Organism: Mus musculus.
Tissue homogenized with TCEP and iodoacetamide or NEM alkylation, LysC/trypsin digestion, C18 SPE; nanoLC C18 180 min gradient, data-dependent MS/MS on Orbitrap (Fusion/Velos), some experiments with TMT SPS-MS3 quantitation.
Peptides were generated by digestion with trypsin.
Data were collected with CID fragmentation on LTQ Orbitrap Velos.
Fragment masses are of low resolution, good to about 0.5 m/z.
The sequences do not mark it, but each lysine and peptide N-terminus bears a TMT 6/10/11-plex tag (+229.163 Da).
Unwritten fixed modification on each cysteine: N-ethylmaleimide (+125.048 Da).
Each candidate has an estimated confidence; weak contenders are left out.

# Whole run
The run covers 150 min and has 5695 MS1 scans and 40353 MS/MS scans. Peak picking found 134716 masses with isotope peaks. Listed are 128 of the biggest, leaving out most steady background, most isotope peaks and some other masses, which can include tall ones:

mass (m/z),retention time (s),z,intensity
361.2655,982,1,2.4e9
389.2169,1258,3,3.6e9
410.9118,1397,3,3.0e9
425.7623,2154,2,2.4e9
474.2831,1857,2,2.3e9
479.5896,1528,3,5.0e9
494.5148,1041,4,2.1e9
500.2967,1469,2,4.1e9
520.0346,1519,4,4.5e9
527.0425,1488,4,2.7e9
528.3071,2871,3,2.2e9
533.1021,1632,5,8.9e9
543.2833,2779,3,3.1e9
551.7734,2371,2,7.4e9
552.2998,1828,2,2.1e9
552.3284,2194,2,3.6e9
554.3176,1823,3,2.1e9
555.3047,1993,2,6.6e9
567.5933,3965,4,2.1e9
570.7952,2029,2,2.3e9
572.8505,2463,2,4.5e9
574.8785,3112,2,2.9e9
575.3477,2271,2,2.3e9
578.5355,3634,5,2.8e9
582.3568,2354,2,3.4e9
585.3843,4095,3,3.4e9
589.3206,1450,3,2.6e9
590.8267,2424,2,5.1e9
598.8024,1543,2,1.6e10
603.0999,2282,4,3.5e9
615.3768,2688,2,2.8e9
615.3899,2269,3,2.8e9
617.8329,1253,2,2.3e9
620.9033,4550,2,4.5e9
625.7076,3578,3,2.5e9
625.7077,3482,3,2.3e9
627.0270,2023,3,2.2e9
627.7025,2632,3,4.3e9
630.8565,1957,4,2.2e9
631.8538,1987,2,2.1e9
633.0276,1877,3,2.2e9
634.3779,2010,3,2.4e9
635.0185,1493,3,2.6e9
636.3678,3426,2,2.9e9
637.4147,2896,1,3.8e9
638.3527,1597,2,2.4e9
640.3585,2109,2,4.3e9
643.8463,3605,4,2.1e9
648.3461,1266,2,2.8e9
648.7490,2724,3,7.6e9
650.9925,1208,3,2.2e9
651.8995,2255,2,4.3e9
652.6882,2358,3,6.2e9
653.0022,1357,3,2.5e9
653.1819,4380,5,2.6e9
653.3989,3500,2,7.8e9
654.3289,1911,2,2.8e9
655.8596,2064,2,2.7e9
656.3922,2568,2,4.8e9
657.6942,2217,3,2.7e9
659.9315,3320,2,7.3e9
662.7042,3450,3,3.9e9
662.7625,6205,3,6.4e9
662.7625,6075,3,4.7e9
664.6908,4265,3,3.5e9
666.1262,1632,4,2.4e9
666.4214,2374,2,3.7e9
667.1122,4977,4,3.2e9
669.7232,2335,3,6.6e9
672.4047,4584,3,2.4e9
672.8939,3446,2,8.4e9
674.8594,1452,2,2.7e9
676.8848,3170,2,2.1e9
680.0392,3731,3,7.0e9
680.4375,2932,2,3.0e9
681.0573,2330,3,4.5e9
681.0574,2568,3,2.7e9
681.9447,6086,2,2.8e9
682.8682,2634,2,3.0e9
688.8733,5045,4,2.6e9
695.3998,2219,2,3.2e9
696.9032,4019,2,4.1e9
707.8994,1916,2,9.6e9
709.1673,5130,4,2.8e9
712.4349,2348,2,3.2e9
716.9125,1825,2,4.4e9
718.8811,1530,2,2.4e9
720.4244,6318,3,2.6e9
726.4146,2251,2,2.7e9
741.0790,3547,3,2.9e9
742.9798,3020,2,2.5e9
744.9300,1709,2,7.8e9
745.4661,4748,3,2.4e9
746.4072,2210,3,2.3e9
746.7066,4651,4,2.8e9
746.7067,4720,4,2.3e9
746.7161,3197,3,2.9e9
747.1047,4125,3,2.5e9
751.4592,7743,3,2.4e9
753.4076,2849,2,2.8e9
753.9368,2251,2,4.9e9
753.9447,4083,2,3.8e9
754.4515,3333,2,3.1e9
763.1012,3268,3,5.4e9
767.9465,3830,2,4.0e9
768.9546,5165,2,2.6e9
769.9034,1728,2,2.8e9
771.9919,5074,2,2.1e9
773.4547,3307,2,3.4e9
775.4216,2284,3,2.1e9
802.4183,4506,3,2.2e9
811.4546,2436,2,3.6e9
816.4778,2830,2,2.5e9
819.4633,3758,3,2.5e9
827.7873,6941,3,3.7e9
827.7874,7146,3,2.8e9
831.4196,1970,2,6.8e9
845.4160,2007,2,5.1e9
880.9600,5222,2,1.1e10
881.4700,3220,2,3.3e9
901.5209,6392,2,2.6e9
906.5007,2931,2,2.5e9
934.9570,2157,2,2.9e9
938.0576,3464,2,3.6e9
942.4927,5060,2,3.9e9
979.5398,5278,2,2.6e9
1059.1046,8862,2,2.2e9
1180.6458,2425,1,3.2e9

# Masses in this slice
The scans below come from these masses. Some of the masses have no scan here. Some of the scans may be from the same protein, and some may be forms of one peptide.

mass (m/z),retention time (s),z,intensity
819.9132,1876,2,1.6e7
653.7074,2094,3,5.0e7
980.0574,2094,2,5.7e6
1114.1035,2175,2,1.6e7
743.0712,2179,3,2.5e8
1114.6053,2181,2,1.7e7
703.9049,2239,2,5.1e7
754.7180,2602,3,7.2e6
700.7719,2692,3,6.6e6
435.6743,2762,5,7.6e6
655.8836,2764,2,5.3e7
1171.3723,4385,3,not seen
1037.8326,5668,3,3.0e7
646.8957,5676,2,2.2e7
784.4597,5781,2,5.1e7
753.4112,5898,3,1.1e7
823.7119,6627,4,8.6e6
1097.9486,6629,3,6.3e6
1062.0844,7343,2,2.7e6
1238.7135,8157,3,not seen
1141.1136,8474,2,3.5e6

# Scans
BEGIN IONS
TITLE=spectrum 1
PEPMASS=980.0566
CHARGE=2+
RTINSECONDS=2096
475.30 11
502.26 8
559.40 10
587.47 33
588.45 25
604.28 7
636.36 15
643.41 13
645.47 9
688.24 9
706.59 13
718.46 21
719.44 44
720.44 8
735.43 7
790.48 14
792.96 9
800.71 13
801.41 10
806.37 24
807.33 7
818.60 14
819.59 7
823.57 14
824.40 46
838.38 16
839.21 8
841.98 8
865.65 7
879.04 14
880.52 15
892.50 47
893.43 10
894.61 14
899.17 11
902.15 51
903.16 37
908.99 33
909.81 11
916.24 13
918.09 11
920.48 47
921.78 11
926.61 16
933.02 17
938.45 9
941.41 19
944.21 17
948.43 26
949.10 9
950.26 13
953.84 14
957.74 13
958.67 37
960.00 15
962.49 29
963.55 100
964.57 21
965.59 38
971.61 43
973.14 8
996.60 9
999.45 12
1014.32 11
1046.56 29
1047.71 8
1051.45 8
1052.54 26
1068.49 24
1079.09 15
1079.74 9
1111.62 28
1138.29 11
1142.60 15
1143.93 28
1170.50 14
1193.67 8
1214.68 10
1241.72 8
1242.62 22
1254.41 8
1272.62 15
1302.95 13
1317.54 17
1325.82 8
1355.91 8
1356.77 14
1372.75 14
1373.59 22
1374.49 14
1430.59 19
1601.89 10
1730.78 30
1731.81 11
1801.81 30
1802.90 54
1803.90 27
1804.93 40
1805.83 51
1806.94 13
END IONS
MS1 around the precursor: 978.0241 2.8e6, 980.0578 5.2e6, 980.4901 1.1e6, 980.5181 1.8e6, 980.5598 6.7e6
Fragment matches: 604.28 y2 +CK; 718.46 y3 +N; 1051.45 y6 +SFV; 1214.68 y7 +Y; 636.36 y8^2 +G; 1372.75 y9 +T; 587.47 b1 +K; 1142.60 b6; 1241.72 b7 +V; 1355.91 b8 +N; 559.40 a1; 880.52 a4
Rank 1: KTGYSFVNCK (prob. 90%)
Source protein: Elongation factor Ts, mitochondrial (Tsfm, Q9CZR8)

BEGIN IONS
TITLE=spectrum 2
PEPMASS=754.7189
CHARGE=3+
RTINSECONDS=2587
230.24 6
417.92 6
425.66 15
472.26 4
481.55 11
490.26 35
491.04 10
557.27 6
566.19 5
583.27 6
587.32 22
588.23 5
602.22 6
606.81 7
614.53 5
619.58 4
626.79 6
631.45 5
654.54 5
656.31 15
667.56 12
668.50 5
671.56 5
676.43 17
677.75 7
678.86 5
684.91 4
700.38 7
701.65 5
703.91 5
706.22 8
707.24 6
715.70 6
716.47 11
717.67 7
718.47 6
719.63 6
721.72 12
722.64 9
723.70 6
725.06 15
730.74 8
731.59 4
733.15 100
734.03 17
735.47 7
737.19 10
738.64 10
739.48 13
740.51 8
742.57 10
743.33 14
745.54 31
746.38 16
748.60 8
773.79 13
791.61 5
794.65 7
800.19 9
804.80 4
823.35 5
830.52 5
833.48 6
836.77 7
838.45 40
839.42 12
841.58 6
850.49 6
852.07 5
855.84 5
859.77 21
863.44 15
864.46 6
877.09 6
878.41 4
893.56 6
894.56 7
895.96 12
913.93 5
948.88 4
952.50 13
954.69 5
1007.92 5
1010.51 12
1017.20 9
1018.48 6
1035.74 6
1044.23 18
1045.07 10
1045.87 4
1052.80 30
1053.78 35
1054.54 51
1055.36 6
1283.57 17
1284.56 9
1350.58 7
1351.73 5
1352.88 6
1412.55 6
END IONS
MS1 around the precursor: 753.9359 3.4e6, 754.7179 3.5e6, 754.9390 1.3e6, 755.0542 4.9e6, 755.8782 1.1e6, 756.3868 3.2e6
Fragment matches: 619.58 y3 +SKR; 850.49 y6 +SGS; 425.66 y6^2; 490.26 y7^2 +E; 583.27 y9^2 +AD; 626.79 y10^2 +S; 700.38 y11^2 +F; 773.79 y12^2 +F; 838.45 y13^2 +E; 895.96 y14^2 +D; 952.50 y15^2 +I; 472.26 b2 +EI; 587.32 b3 +D; 716.47 b4 +E; 863.44 b5 +F; 1010.51 b6 +F; 1283.57 b9 +SAD; 1412.55 b10 +E; 745.54 y5-H2O; 833.48 y6-NH3; 588.23 b3 13C; 746.38 y5-H2O 13C; 864.46 b5 13C; 1284.56 b9 13C
Rank 1: EIDEFFSADESGSSKR (prob. 99%)
Source protein: Ubiquitin-protein ligase E3B (Ube3b, Q9ES34)

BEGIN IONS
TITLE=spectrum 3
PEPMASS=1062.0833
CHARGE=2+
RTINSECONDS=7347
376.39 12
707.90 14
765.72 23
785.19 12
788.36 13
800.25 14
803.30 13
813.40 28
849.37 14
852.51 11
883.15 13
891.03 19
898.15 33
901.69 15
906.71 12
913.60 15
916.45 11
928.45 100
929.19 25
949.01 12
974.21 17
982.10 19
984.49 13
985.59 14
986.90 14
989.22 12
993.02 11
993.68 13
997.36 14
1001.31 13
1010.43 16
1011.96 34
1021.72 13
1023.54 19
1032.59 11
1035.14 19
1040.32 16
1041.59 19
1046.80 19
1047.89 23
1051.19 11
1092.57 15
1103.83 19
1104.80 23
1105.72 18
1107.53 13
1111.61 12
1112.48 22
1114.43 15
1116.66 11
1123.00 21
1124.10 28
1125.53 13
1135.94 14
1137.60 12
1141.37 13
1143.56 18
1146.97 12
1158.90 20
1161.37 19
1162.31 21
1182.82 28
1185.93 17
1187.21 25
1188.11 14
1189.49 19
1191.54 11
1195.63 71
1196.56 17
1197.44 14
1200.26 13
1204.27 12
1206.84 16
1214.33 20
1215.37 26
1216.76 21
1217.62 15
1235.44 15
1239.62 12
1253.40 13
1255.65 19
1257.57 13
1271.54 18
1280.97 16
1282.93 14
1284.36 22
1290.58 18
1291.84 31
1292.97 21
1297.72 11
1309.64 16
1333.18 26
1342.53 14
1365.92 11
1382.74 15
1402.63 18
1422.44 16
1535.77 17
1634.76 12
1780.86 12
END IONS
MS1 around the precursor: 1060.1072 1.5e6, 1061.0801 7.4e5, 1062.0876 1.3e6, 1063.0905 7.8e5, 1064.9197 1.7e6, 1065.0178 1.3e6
Fragment matches: 376.39 y1 +K; 852.51 y5; 1195.63 y8 +PVF; 1780.86 y12; 891.03 y12^2; 813.40 b4; 928.45 b5 +D; 1271.54 b8 +PVF; 1342.53 b9 +A; 1634.76 b11 +EY; 1196.56 y8 13C
Rank 1: LLCEDPVFAEYIK (prob. 99%)
Source protein: Ubiquitin carboxyl-terminal hydrolase 34 (Usp34, Q6ZQ93)

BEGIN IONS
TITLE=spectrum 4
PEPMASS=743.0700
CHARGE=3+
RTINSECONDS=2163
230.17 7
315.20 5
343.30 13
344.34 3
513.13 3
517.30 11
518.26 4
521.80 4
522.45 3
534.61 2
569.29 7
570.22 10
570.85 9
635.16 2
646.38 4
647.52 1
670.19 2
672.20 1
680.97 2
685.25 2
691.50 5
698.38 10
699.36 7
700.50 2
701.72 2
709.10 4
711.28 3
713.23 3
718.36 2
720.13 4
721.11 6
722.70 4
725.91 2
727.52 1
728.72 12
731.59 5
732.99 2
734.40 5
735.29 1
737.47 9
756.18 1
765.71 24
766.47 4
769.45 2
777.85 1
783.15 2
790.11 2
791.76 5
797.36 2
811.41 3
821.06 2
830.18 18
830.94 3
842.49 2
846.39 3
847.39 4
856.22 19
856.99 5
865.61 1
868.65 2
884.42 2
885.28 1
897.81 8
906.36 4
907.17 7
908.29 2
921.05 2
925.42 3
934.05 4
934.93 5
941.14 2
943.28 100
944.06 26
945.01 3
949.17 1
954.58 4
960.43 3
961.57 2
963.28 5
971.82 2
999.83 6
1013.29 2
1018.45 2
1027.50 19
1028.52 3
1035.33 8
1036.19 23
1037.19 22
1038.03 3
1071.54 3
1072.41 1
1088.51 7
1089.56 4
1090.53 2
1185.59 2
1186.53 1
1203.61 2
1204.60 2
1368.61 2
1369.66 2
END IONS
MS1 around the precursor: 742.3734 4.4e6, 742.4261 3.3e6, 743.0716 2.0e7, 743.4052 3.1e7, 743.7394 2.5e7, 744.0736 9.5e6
Fragment matches: 517.30 y4; 646.38 y5 +E; 846.39 y7 +TV; 960.43 y8 +N; 1088.51 y9 +Q; 1203.61 y10 +D; 709.10 y12^2 +GR; 765.71 y13^2 +L; 830.18 y14^2 +E; 943.28 y16^2 +PE; 343.30 b1 +L; 569.29 b3 +PE; 698.38 b4 +E; 811.41 b5 +L; 570.22 b8^2 +GRD; 691.50 b10^2 +QN; 856.22 b13^2 +TVE; 1027.50 b16^2 +TLQ; 1071.54 y9-NH3; 737.47 precursor-H2O^3; 518.26 y4 13C; 647.52 y5 13C; 961.57 y8 13C; 1072.41 y9-NH3 13C; 1089.56 y9 13C; 1204.60 y10 13C
Rank 1: LPEELGRDQNTVETLQR (prob. 99%)
Source protein: Spectrin beta chain, non-erythrocytic 1 (Sptbn1, Q62261)

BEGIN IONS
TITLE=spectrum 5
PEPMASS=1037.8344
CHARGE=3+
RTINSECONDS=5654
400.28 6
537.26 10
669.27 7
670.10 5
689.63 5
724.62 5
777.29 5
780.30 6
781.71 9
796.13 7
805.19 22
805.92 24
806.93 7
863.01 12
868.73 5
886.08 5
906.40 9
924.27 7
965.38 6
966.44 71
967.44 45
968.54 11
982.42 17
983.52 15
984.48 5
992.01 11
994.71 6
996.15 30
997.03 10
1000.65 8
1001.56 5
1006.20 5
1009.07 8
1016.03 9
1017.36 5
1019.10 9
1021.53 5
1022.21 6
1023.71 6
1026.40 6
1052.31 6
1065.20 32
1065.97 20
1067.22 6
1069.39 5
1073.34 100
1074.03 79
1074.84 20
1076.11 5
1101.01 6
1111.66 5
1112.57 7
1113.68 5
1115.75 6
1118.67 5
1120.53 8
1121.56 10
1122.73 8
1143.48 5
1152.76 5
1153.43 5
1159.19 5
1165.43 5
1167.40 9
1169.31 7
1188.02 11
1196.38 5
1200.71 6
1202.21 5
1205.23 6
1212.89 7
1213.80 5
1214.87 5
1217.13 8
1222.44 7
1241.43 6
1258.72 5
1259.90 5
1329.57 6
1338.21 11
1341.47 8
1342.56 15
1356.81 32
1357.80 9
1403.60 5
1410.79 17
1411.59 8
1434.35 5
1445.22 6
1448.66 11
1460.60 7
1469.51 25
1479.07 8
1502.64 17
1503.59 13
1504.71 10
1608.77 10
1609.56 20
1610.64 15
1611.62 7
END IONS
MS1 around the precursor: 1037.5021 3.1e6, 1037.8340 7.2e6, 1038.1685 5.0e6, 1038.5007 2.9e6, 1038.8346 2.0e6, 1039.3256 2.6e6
Fragment matches: no assignments
Rank 1: unknown

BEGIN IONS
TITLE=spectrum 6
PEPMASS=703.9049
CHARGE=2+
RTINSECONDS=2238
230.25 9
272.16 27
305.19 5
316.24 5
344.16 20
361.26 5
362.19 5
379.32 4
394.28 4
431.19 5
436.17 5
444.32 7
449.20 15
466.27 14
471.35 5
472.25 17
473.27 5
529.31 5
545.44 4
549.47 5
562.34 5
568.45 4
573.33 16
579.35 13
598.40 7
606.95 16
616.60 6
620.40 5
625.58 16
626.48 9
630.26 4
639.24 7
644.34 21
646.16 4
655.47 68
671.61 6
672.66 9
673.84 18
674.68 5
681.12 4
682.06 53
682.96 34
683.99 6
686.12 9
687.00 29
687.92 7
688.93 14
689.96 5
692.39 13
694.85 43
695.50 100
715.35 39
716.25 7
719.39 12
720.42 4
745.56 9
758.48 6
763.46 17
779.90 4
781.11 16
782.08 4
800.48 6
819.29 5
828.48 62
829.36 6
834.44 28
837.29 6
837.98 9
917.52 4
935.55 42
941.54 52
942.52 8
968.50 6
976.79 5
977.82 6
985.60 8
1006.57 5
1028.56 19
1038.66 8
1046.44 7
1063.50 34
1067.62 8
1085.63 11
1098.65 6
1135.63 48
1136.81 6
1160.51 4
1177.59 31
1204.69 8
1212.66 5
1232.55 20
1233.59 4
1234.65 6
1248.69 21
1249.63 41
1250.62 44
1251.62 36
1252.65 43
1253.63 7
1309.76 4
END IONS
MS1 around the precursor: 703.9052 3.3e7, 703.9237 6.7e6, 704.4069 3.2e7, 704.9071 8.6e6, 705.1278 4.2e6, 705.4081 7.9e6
Fragment matches: 379.32 y3 +GFR; 466.27 y4 +S; 579.35 y5 +I; 692.39 y6 +L; 763.46 y7 +A; 834.44 y8 +A; 935.55 y9 +T; 1063.50 y10 +Q; 344.16 b1 +N; 472.25 b2 +Q; 573.33 b3 +T; 644.34 b4 +A; 715.35 b5 +A; 828.48 b6 +L; 941.54 b7 +I; 1028.56 b8 +S; 1085.63 b9 +G; 1232.55 b10 +F; 305.19 y2-NH3; 361.26 y3-H2O; 362.19 y3-NH3; 449.20 y4-NH3; 562.34 y5-NH3; 917.52 y9-H2O; 1046.44 y10-NH3; 1067.62 b9-H2O; 316.24 a1; 444.32 a2; 545.44 a3; 800.48 a6; 1204.69 a10; 694.85 precursor-H2O^2; 473.27 b2 13C; 716.25 b5 13C; 829.36 b6 13C; 942.52 b7 13C; 1233.59 b10 13C
Rank 1: NQTAALISGFR (prob. 99%)
Source protein: Ubiquitin-protein ligase E3B (Ube3b, Q9ES34)

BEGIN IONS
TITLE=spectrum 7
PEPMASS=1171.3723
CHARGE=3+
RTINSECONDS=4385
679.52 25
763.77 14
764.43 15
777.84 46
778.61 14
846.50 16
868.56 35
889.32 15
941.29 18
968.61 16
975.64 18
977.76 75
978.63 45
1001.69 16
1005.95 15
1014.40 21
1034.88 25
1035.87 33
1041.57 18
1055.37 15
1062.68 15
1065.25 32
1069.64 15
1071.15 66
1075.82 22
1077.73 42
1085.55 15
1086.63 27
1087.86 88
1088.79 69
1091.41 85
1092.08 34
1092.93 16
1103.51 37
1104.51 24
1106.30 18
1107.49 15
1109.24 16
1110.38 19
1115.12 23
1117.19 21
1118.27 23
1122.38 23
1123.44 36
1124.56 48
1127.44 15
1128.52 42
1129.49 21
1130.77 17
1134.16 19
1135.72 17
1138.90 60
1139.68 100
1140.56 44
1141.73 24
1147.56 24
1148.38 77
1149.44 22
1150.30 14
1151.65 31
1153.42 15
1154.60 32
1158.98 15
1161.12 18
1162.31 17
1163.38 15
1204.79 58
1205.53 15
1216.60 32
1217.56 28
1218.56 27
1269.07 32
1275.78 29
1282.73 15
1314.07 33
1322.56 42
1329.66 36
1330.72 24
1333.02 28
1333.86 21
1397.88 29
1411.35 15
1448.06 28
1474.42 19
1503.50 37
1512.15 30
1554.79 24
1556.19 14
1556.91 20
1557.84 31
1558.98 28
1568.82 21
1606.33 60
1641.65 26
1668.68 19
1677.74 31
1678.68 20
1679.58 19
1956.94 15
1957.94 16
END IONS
Fragment matches: 846.50 y3 +KLK; 1087.86 y5 +LQ; 1216.60 y6 +E; 1148.38 b16^2; 1069.64 y5-H2O; 1139.68 b16-H2O^2; 1035.87 y13^2 or b14^2; 1092.08 y14^2 or b15^2; 1329.66 y7 or b8; 1512.15 y20^2 or b20^2; 1568.82 b21^2 or y21^2; 1088.79 y5 13C; 1217.56 y6 13C
Rank 1: M(ox)LKGGRPDLCVVNSLIELQKLK (prob. 40%)
Source protein: AT-rich interaction domain 5A (Arid5a, D3Z0W0), if the peptide is right

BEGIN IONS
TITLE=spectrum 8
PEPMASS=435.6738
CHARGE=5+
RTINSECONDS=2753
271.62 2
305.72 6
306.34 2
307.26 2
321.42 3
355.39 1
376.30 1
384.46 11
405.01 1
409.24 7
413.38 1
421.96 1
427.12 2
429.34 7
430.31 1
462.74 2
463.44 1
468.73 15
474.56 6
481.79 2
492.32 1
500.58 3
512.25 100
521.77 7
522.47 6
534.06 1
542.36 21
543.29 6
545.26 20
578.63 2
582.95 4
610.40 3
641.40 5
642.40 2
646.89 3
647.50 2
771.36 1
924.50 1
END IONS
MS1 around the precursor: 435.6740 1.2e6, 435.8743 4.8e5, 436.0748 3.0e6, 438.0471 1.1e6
Fragment matches: 610.40 y3 +PHK; 305.72 y3^2; 521.77 y7^2; 578.63 y8^2 +I; 646.89 y9^2 +H; 474.56 y10^3 +Q; 512.25 y11^3 +L; 545.26 y12^3 +V; 582.95 y13^3 +L; 429.34 b2 +AQ; 542.36 b3 +L; 641.40 b4 +V; 468.73 y10-NH3^3; 430.31 b2 13C; 543.29 b3 13C; 642.40 b4 13C
Rank 1: AQLVLQHIPHVVPHK (prob. 99%)
Source protein: Ubiquitin-protein ligase E3B (Ube3b, Q9ES34)

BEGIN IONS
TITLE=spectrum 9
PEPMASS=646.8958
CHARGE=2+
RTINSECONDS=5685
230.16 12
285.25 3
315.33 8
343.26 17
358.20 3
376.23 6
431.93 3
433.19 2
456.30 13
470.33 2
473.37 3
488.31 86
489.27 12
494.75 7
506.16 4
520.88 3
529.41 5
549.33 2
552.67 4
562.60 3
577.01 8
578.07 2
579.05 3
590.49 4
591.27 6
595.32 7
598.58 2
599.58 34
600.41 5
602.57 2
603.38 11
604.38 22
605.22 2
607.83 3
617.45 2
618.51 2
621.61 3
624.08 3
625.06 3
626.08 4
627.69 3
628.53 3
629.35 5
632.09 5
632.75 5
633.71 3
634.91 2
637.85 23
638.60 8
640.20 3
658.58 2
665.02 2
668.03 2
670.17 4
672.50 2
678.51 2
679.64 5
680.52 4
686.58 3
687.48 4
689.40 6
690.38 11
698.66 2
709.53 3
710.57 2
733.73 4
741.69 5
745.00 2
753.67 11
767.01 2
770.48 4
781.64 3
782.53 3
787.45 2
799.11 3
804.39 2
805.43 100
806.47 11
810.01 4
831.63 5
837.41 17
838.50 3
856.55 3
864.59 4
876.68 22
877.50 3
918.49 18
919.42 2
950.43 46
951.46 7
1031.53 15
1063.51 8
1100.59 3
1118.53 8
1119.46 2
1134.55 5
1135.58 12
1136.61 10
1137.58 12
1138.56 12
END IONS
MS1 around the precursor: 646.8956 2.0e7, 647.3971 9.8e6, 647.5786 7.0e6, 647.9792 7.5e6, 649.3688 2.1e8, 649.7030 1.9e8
Fragment matches: 488.31 y4; 837.41 y7 +FSD; 950.43 y8 +L; 343.26 b1 +I; 456.30 b2 +L; 805.43 b5 +FSD; 918.49 b6 +I; 1031.53 b7 +L; 1118.53 b8 +S; 358.20 y3-NH3; 470.33 y4-H2O; 787.45 b5-H2O; 1100.59 b8-H2O; 315.33 a1; 603.38 b3 or y5; 690.38 y6 or b4; 637.85 precursor-H2O^2; 489.27 y4 13C; 806.47 b5 13C; 838.50 y7 13C; 919.42 b6 13C; 951.46 y8 13C; 1119.46 b8 13C
Rank 1: ILFSDILSR (prob. 99%)
Source protein: Ubiquitin-protein ligase E3B (Ube3b, Q9ES34)

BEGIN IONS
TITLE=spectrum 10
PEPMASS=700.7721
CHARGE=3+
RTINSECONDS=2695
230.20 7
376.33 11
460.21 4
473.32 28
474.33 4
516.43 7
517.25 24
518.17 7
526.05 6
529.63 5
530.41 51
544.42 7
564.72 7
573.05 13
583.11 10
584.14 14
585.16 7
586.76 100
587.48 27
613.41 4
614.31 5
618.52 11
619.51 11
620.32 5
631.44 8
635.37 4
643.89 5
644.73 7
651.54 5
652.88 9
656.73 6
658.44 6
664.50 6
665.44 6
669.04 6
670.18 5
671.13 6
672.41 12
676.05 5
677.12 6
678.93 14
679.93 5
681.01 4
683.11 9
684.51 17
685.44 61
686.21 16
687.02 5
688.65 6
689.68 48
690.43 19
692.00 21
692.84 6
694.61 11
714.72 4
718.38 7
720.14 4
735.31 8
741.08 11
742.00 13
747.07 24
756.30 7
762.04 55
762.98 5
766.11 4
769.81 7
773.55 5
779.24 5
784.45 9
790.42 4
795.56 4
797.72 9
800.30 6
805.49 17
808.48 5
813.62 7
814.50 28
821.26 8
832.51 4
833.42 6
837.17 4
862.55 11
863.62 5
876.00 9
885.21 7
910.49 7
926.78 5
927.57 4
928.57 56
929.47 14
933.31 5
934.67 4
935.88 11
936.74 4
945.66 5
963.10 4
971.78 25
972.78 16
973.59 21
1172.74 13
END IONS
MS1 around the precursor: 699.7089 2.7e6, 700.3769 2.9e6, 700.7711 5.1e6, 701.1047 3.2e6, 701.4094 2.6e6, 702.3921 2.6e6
Fragment matches: 376.33 y1 +K; 473.32 y2 +P; 544.42 y3 +A; 631.44 y4 +S; 718.38 y5 +S; 928.57 y7 +PL; 460.21 b2 +TE; 530.41 b5^2 +LKE; 1172.74 b6 +I; 586.76 b6^2; 692.00 b8^2 +PL; 613.41 y4-H2O; 683.11 b8-H2O^2; 805.49 b11-H2O^2; 814.50 b11^2 or y6-NH3; 474.33 y2 13C; 929.47 y7 13C
Rank 1: TELKEIPLSSAPK (prob. 99%)
Source protein: Protein SYS1 homolog (Sys1, Q78S06)

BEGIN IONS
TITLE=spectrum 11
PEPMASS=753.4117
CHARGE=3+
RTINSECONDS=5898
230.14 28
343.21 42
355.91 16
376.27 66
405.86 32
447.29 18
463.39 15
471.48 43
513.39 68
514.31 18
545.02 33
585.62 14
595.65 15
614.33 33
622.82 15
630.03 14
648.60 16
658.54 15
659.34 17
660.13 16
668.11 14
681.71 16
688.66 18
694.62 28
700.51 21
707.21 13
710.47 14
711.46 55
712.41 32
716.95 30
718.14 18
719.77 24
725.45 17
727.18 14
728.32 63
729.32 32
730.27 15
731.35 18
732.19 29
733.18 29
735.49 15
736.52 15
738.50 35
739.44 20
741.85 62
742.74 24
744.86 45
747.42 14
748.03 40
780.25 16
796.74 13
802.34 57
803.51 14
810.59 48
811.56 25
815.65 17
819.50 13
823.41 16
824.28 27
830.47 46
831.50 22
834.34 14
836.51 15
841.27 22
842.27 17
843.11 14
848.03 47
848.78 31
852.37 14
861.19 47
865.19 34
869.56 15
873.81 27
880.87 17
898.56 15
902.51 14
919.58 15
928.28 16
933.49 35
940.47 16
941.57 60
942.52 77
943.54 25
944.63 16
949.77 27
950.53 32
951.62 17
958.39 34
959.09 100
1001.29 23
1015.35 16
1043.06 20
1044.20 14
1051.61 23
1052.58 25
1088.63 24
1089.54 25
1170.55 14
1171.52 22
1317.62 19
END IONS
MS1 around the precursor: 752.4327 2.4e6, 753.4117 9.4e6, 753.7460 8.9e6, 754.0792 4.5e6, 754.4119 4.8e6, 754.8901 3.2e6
Fragment matches: 376.27 y1 +K; 513.39 y2 +H; 614.33 y3 +T; 728.32 y4 +N; 942.52 y6 +TL; 1170.55 y7 +C; 1317.62 y8 +F; 958.39 y14^2; 343.21 b1 +L; 711.46 b5; 810.59 b6 +V; 941.57 b7 +M; 471.48 b7^2; 1088.63 b8 +F; 545.02 b8^2; 700.51 b10-H2O^2; 823.41 b12^2 or y5-H2O; 747.42 precursor-H2O^3; 514.31 y2 13C; 712.41 b5 13C; 729.32 y4 13C; 811.56 b6 13C; 943.54 y6 13C
Rank 1: LPAAEVMFCTLNTHK (prob. 99%)
Source protein: PDZ domain-containing protein GIPC1 (Gipc1, Q9Z0G0)

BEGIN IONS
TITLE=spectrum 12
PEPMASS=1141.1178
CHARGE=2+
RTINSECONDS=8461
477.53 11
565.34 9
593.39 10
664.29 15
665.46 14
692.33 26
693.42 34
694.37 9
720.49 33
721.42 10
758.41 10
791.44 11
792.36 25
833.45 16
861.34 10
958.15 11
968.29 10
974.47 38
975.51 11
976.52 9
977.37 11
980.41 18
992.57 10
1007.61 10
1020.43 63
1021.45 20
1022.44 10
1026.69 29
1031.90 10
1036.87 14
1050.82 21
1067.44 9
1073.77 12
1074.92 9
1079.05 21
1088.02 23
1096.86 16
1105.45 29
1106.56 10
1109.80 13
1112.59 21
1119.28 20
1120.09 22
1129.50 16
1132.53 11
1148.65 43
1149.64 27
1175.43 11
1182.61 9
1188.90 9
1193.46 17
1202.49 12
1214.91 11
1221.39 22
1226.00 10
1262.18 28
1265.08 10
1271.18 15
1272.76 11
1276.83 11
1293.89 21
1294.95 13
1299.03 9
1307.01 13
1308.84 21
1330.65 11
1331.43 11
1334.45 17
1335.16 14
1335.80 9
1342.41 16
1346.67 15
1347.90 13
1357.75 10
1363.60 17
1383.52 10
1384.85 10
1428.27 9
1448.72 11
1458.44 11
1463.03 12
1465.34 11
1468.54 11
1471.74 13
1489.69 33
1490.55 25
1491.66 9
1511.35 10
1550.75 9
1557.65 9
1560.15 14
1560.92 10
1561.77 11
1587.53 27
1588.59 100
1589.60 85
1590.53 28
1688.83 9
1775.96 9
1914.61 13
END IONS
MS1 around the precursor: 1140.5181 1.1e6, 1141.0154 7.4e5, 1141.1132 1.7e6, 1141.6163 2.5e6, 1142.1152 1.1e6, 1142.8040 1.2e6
Fragment matches: 720.49 y4; 833.45 y5 +L; 980.41 y6 +F; 1148.65 y8 +PA; 1489.69 y10 +CI; 1688.83 y12 +AQ; 1775.96 y13 +S; 593.39 b3 +EFS; 664.29 b4 +A; 792.36 b5 +Q; 1020.43 b6 +C; 1448.72 b10; 1561.77 b11 +L; 1471.74 y10-H2O; 565.34 a3; 721.42 y4 13C; 1021.45 b6 13C; 1149.64 y8 13C; 1490.55 y10 13C
Rank 1: EFSAQCIPAFLGWTK (prob. 99%)
Source protein: E3 ubiquitin-protein ligase listerin (Ltn1, Q6A009)

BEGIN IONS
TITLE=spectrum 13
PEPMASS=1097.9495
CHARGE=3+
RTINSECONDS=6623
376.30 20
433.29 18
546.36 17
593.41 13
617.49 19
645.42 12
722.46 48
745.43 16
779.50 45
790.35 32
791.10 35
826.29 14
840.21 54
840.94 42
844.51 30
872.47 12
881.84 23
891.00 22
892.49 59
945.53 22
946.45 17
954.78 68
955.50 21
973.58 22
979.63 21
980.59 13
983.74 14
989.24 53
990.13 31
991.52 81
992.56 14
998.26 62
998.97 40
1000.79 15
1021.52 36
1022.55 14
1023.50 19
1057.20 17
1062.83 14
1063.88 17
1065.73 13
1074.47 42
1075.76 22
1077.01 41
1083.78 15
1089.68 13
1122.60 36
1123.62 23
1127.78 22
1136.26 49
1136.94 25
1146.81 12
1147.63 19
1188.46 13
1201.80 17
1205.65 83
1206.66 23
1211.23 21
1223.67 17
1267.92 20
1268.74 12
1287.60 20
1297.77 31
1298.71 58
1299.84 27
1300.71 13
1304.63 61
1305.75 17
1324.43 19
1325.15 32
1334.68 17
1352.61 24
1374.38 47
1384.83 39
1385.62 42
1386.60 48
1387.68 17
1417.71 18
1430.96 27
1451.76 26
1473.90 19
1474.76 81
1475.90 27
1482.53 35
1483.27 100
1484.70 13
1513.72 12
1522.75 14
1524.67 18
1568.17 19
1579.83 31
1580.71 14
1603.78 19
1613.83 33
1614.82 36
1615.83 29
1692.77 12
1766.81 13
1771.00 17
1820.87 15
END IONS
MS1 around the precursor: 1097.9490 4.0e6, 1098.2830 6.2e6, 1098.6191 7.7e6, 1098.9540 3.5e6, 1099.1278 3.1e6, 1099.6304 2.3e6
Fragment matches: 376.30 y1 +K; 433.29 y2 +G; 546.36 y3 +L; 645.42 y4 +V; 872.47 y6 +NL; 1000.79 y7 +Q; 1297.77 y10 +PSL; 1384.83 y11 +S; 1613.83 y13 +TQ; 1482.53 y26^2; 979.63 b7; 1385.62 b11; 1522.75 b12 +H; 1579.83 b13 +G; 790.35 b13^2; 840.21 b14^2 +V; 954.78 b16^2 +TQ; 998.26 b17^2 +S; 1146.81 b20^2 +PSL; 1267.92 b22^2 +QN; 1324.43 b23^2 +L; 1201.80 b21-H2O^2; 980.59 b7 13C; 1580.71 b13 13C; 1614.82 y13 13C
Rank 1: VPSGFYVGSYVHGVTQSPSLQNLVLGK (prob. 99%)
Source protein: Elongation factor Ts, mitochondrial (Tsfm, Q9CZR8)

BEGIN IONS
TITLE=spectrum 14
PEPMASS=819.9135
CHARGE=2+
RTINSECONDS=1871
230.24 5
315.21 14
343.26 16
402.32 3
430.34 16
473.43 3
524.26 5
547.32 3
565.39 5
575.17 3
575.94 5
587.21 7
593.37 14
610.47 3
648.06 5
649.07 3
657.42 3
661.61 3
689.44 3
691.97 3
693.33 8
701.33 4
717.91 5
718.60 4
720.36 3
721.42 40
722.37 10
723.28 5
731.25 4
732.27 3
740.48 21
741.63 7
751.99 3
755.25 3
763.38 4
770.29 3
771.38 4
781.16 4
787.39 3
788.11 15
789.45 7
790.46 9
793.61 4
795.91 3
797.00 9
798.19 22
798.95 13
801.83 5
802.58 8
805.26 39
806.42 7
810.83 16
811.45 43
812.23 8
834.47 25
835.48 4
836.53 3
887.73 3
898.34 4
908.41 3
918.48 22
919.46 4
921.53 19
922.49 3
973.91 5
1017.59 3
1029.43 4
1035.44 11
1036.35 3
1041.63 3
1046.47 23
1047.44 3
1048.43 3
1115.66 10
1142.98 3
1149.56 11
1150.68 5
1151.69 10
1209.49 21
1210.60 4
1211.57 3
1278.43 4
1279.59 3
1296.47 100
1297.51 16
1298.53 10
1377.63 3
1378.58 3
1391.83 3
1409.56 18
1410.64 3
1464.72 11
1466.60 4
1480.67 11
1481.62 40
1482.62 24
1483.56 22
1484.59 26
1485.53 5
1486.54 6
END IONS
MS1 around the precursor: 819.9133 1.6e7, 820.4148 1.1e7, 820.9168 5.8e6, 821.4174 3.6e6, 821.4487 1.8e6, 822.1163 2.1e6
Fragment matches: 805.26 y6; 918.48 y7 +I; 1046.47 y8 +Q; 1209.49 y9 +Y; 1296.47 y10 +S; 343.26 b1 +I; 430.34 b2 +S; 593.37 b3 +Y; 721.42 b4 +Q; 834.47 b5 +I; 921.53 b6 +S; 1035.44 b7 +N; 1149.56 b8 +N; 1377.63 b9 +C; 1464.72 b10 +S; 587.21 y4-NH3; 701.33 y5-NH3; 787.39 y6-H2O; 1029.43 y8-NH3; 1017.59 b7-H2O; 315.21 a1; 402.32 a2; 565.39 a3; 693.33 a4; 810.83 precursor-H2O^2; 722.37 b4 13C; 806.42 y6 13C; 835.48 b5 13C; 919.46 y7 13C; 922.49 b6 13C; 1036.35 b7 13C; 1047.44 y8 13C; 1150.68 b8 13C; 1210.60 y9 13C; 1297.51 y10 13C; 1378.58 b9 13C
Rank 1: ISYQISNNCSR (prob. 99%)
Source protein: Protein Abitram (Abitram, Q80ZQ9)

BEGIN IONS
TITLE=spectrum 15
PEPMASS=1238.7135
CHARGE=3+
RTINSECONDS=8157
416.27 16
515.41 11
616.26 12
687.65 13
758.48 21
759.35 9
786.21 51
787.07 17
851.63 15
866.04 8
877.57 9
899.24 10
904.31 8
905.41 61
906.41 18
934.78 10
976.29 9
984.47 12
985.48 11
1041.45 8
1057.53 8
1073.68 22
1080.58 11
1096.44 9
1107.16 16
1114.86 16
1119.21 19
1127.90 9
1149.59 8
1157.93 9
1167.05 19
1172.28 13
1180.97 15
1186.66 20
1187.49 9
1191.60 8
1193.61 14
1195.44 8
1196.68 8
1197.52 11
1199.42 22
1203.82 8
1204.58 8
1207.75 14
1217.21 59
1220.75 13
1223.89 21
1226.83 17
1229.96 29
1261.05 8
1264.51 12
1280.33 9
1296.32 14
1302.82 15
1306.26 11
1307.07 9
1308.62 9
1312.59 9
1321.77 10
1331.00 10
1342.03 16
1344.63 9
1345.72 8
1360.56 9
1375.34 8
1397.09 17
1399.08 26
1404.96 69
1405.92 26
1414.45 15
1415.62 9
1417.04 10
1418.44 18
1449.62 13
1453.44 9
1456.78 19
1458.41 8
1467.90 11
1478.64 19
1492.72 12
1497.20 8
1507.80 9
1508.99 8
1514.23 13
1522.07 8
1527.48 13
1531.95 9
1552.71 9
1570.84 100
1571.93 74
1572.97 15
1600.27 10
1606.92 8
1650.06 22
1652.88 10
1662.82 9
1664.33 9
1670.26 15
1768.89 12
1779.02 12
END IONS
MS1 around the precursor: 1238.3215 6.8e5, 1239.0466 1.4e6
Fragment matches: 1417.04 y8; 1570.84 y10 +PG; 786.21 y10^2; 1127.90 y16^2; 1264.51 y19^2 +GTD; 1404.96 y22^2 +PAL; 1478.64 y23^2 +F; 1514.23 y24^2 +A; 1600.27 y26^2 +TA; 416.27 b2 +AD; 515.41 b3 +V; 616.26 b4 +T; 758.48 b6 +AA; 905.41 b7 +F; 1073.68 b9 +PA; 1186.66 b10 +L; 1344.63 b12 +GT; 1149.59 b21^2; 1041.45 y7-H2O; 984.47 b8-H2O; 759.35 b6 13C; 906.41 b7 13C; 1187.49 b10 13C; 1345.72 b12 13C; 1571.93 y10 13C
Rank 1: ADVTAAFPALGTDQISELIPGKEELNVVK selected as M+1 (prob. 90%) / ADVTAAFPALGTDQISELIPGKEELN(deam)VVK (prob. 10%)
A deamidated peptide is hard to tell from a heavier isotope of the unmodified one.
Source protein: Eukaryotic translation initiation factor 2D (Eif2d, Q61211)

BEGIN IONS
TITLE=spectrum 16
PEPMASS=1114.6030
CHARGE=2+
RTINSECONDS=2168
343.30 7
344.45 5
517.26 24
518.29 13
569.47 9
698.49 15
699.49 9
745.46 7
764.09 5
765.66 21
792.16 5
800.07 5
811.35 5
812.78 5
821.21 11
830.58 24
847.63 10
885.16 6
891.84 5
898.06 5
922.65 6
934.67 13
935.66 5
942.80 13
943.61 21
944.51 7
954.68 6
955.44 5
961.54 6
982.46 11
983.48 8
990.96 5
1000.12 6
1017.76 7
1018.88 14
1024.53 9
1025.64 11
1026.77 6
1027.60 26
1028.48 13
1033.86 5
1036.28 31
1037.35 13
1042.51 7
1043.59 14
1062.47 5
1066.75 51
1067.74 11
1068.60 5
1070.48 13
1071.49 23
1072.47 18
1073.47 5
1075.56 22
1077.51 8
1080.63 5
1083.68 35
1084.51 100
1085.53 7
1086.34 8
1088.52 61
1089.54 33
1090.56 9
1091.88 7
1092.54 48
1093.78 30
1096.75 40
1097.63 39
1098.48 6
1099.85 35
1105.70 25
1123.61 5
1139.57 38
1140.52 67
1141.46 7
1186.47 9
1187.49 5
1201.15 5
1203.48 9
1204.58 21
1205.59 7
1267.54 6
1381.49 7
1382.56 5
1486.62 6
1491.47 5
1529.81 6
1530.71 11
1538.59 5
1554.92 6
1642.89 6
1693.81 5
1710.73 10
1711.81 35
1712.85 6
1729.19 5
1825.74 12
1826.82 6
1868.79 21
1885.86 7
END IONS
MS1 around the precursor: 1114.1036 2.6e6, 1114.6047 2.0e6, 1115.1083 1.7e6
Fragment matches: 847.63 y7; 961.54 y8 +N; 1089.54 y9 +Q; 1204.58 y10 +D; 1530.71 y13 +LGR; 830.58 y14^2 +E; 1885.86 y16 +PE; 343.30 b1 +L; 569.47 b3 +PE; 698.49 b4 +E; 811.35 b5 +L; 1024.53 b7 +GR; 1139.57 b8 +D; 1267.54 b9 +Q; 1710.73 b13; 1027.60 b16^2 +TLQ(deam); 1071.49 y9-H2O; 1186.47 y10-H2O; 1642.89 y14-NH3; 1868.79 y16-NH3; 934.67 y16-H2O^2; 1693.81 b13-NH3; 943.61 y16^2 or y8-H2O; 1105.70 precursor-H2O^2; 699.49 b4 13C; 1072.47 y9-H2O 13C; 1090.56 y9 13C; 1205.59 y10 13C
Rank 1: LPEELGRDQNTVETLQ(deam)R (prob. 50%) / LPEELGRDQN(deam)TVETLQR (prob. 35%) / LPEELGRDQNTVETLQR selected as M+1 (prob. 5%)
A deamidated peptide is hard to tell from a heavier isotope of the unmodified one.
Source protein: Spectrin beta chain, non-erythrocytic 1 (Sptbn1, Q62261)

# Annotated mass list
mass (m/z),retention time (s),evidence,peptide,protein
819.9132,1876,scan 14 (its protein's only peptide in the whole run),ISYQISNNCSR,Abitram (rests on one peptide)
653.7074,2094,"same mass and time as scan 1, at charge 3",KTGYSFVNCK,Tsfm
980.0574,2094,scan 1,KTGYSFVNCK,Tsfm
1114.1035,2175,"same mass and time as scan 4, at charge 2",LPEELGRDQNTVETLQR,Sptbn1
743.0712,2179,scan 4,LPEELGRDQNTVETLQR,Sptbn1
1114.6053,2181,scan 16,LPEELGRDQNTVETLQ(deam)R (uncertain),Sptbn1
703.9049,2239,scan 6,NQTAALISGFR,Ube3b
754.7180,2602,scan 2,EIDEFFSADESGSSKR,Ube3b
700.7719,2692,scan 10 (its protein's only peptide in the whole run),TELKEIPLSSAPK,Sys1 (rests on one peptide)
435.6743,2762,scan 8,AQLVLQHIPHVVPHK,Ube3b
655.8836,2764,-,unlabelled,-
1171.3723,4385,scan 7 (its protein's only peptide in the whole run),M(ox)LKGGRPDLCVVNSLIELQKLK (only a guess),"Arid5a, if the peptide is right (rests on one peptide)"
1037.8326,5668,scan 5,unlabelled,-
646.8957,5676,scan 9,ILFSDILSR,Ube3b
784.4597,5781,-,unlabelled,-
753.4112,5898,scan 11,LPAAEVMFCTLNTHK,Gipc1
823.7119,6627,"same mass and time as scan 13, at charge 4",VPSGFYVGSYVHGVTQSPSLQNLVLGK,Tsfm
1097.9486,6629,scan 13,VPSGFYVGSYVHGVTQSPSLQNLVLGK,Tsfm
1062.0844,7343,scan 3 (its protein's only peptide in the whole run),LLCEDPVFAEYIK,Usp34 (rests on one peptide)
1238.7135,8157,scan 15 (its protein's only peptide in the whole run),ADVTAAFPALGTDQISELIPGKEELNVVK selected as M+1,Eif2d (rests on one peptide)
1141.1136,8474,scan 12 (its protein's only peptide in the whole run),EFSAQCIPAFLGWTK,Ltn1 (rests on one peptide)

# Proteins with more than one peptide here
- Scans 1 and 13: 2 peptides of Elongation factor Ts, mitochondrial (Tsfm, Q9CZR8). These scans cover residues 55-64 and 206-232 of its 324 residues.
- Scans 2, 6, 8 and 9: 4 peptides of Ubiquitin-protein ligase E3B (Ube3b, Q9ES34). These scans cover residues 56-71, 396-404, 639-653 and 896-906 of its 1070 residues.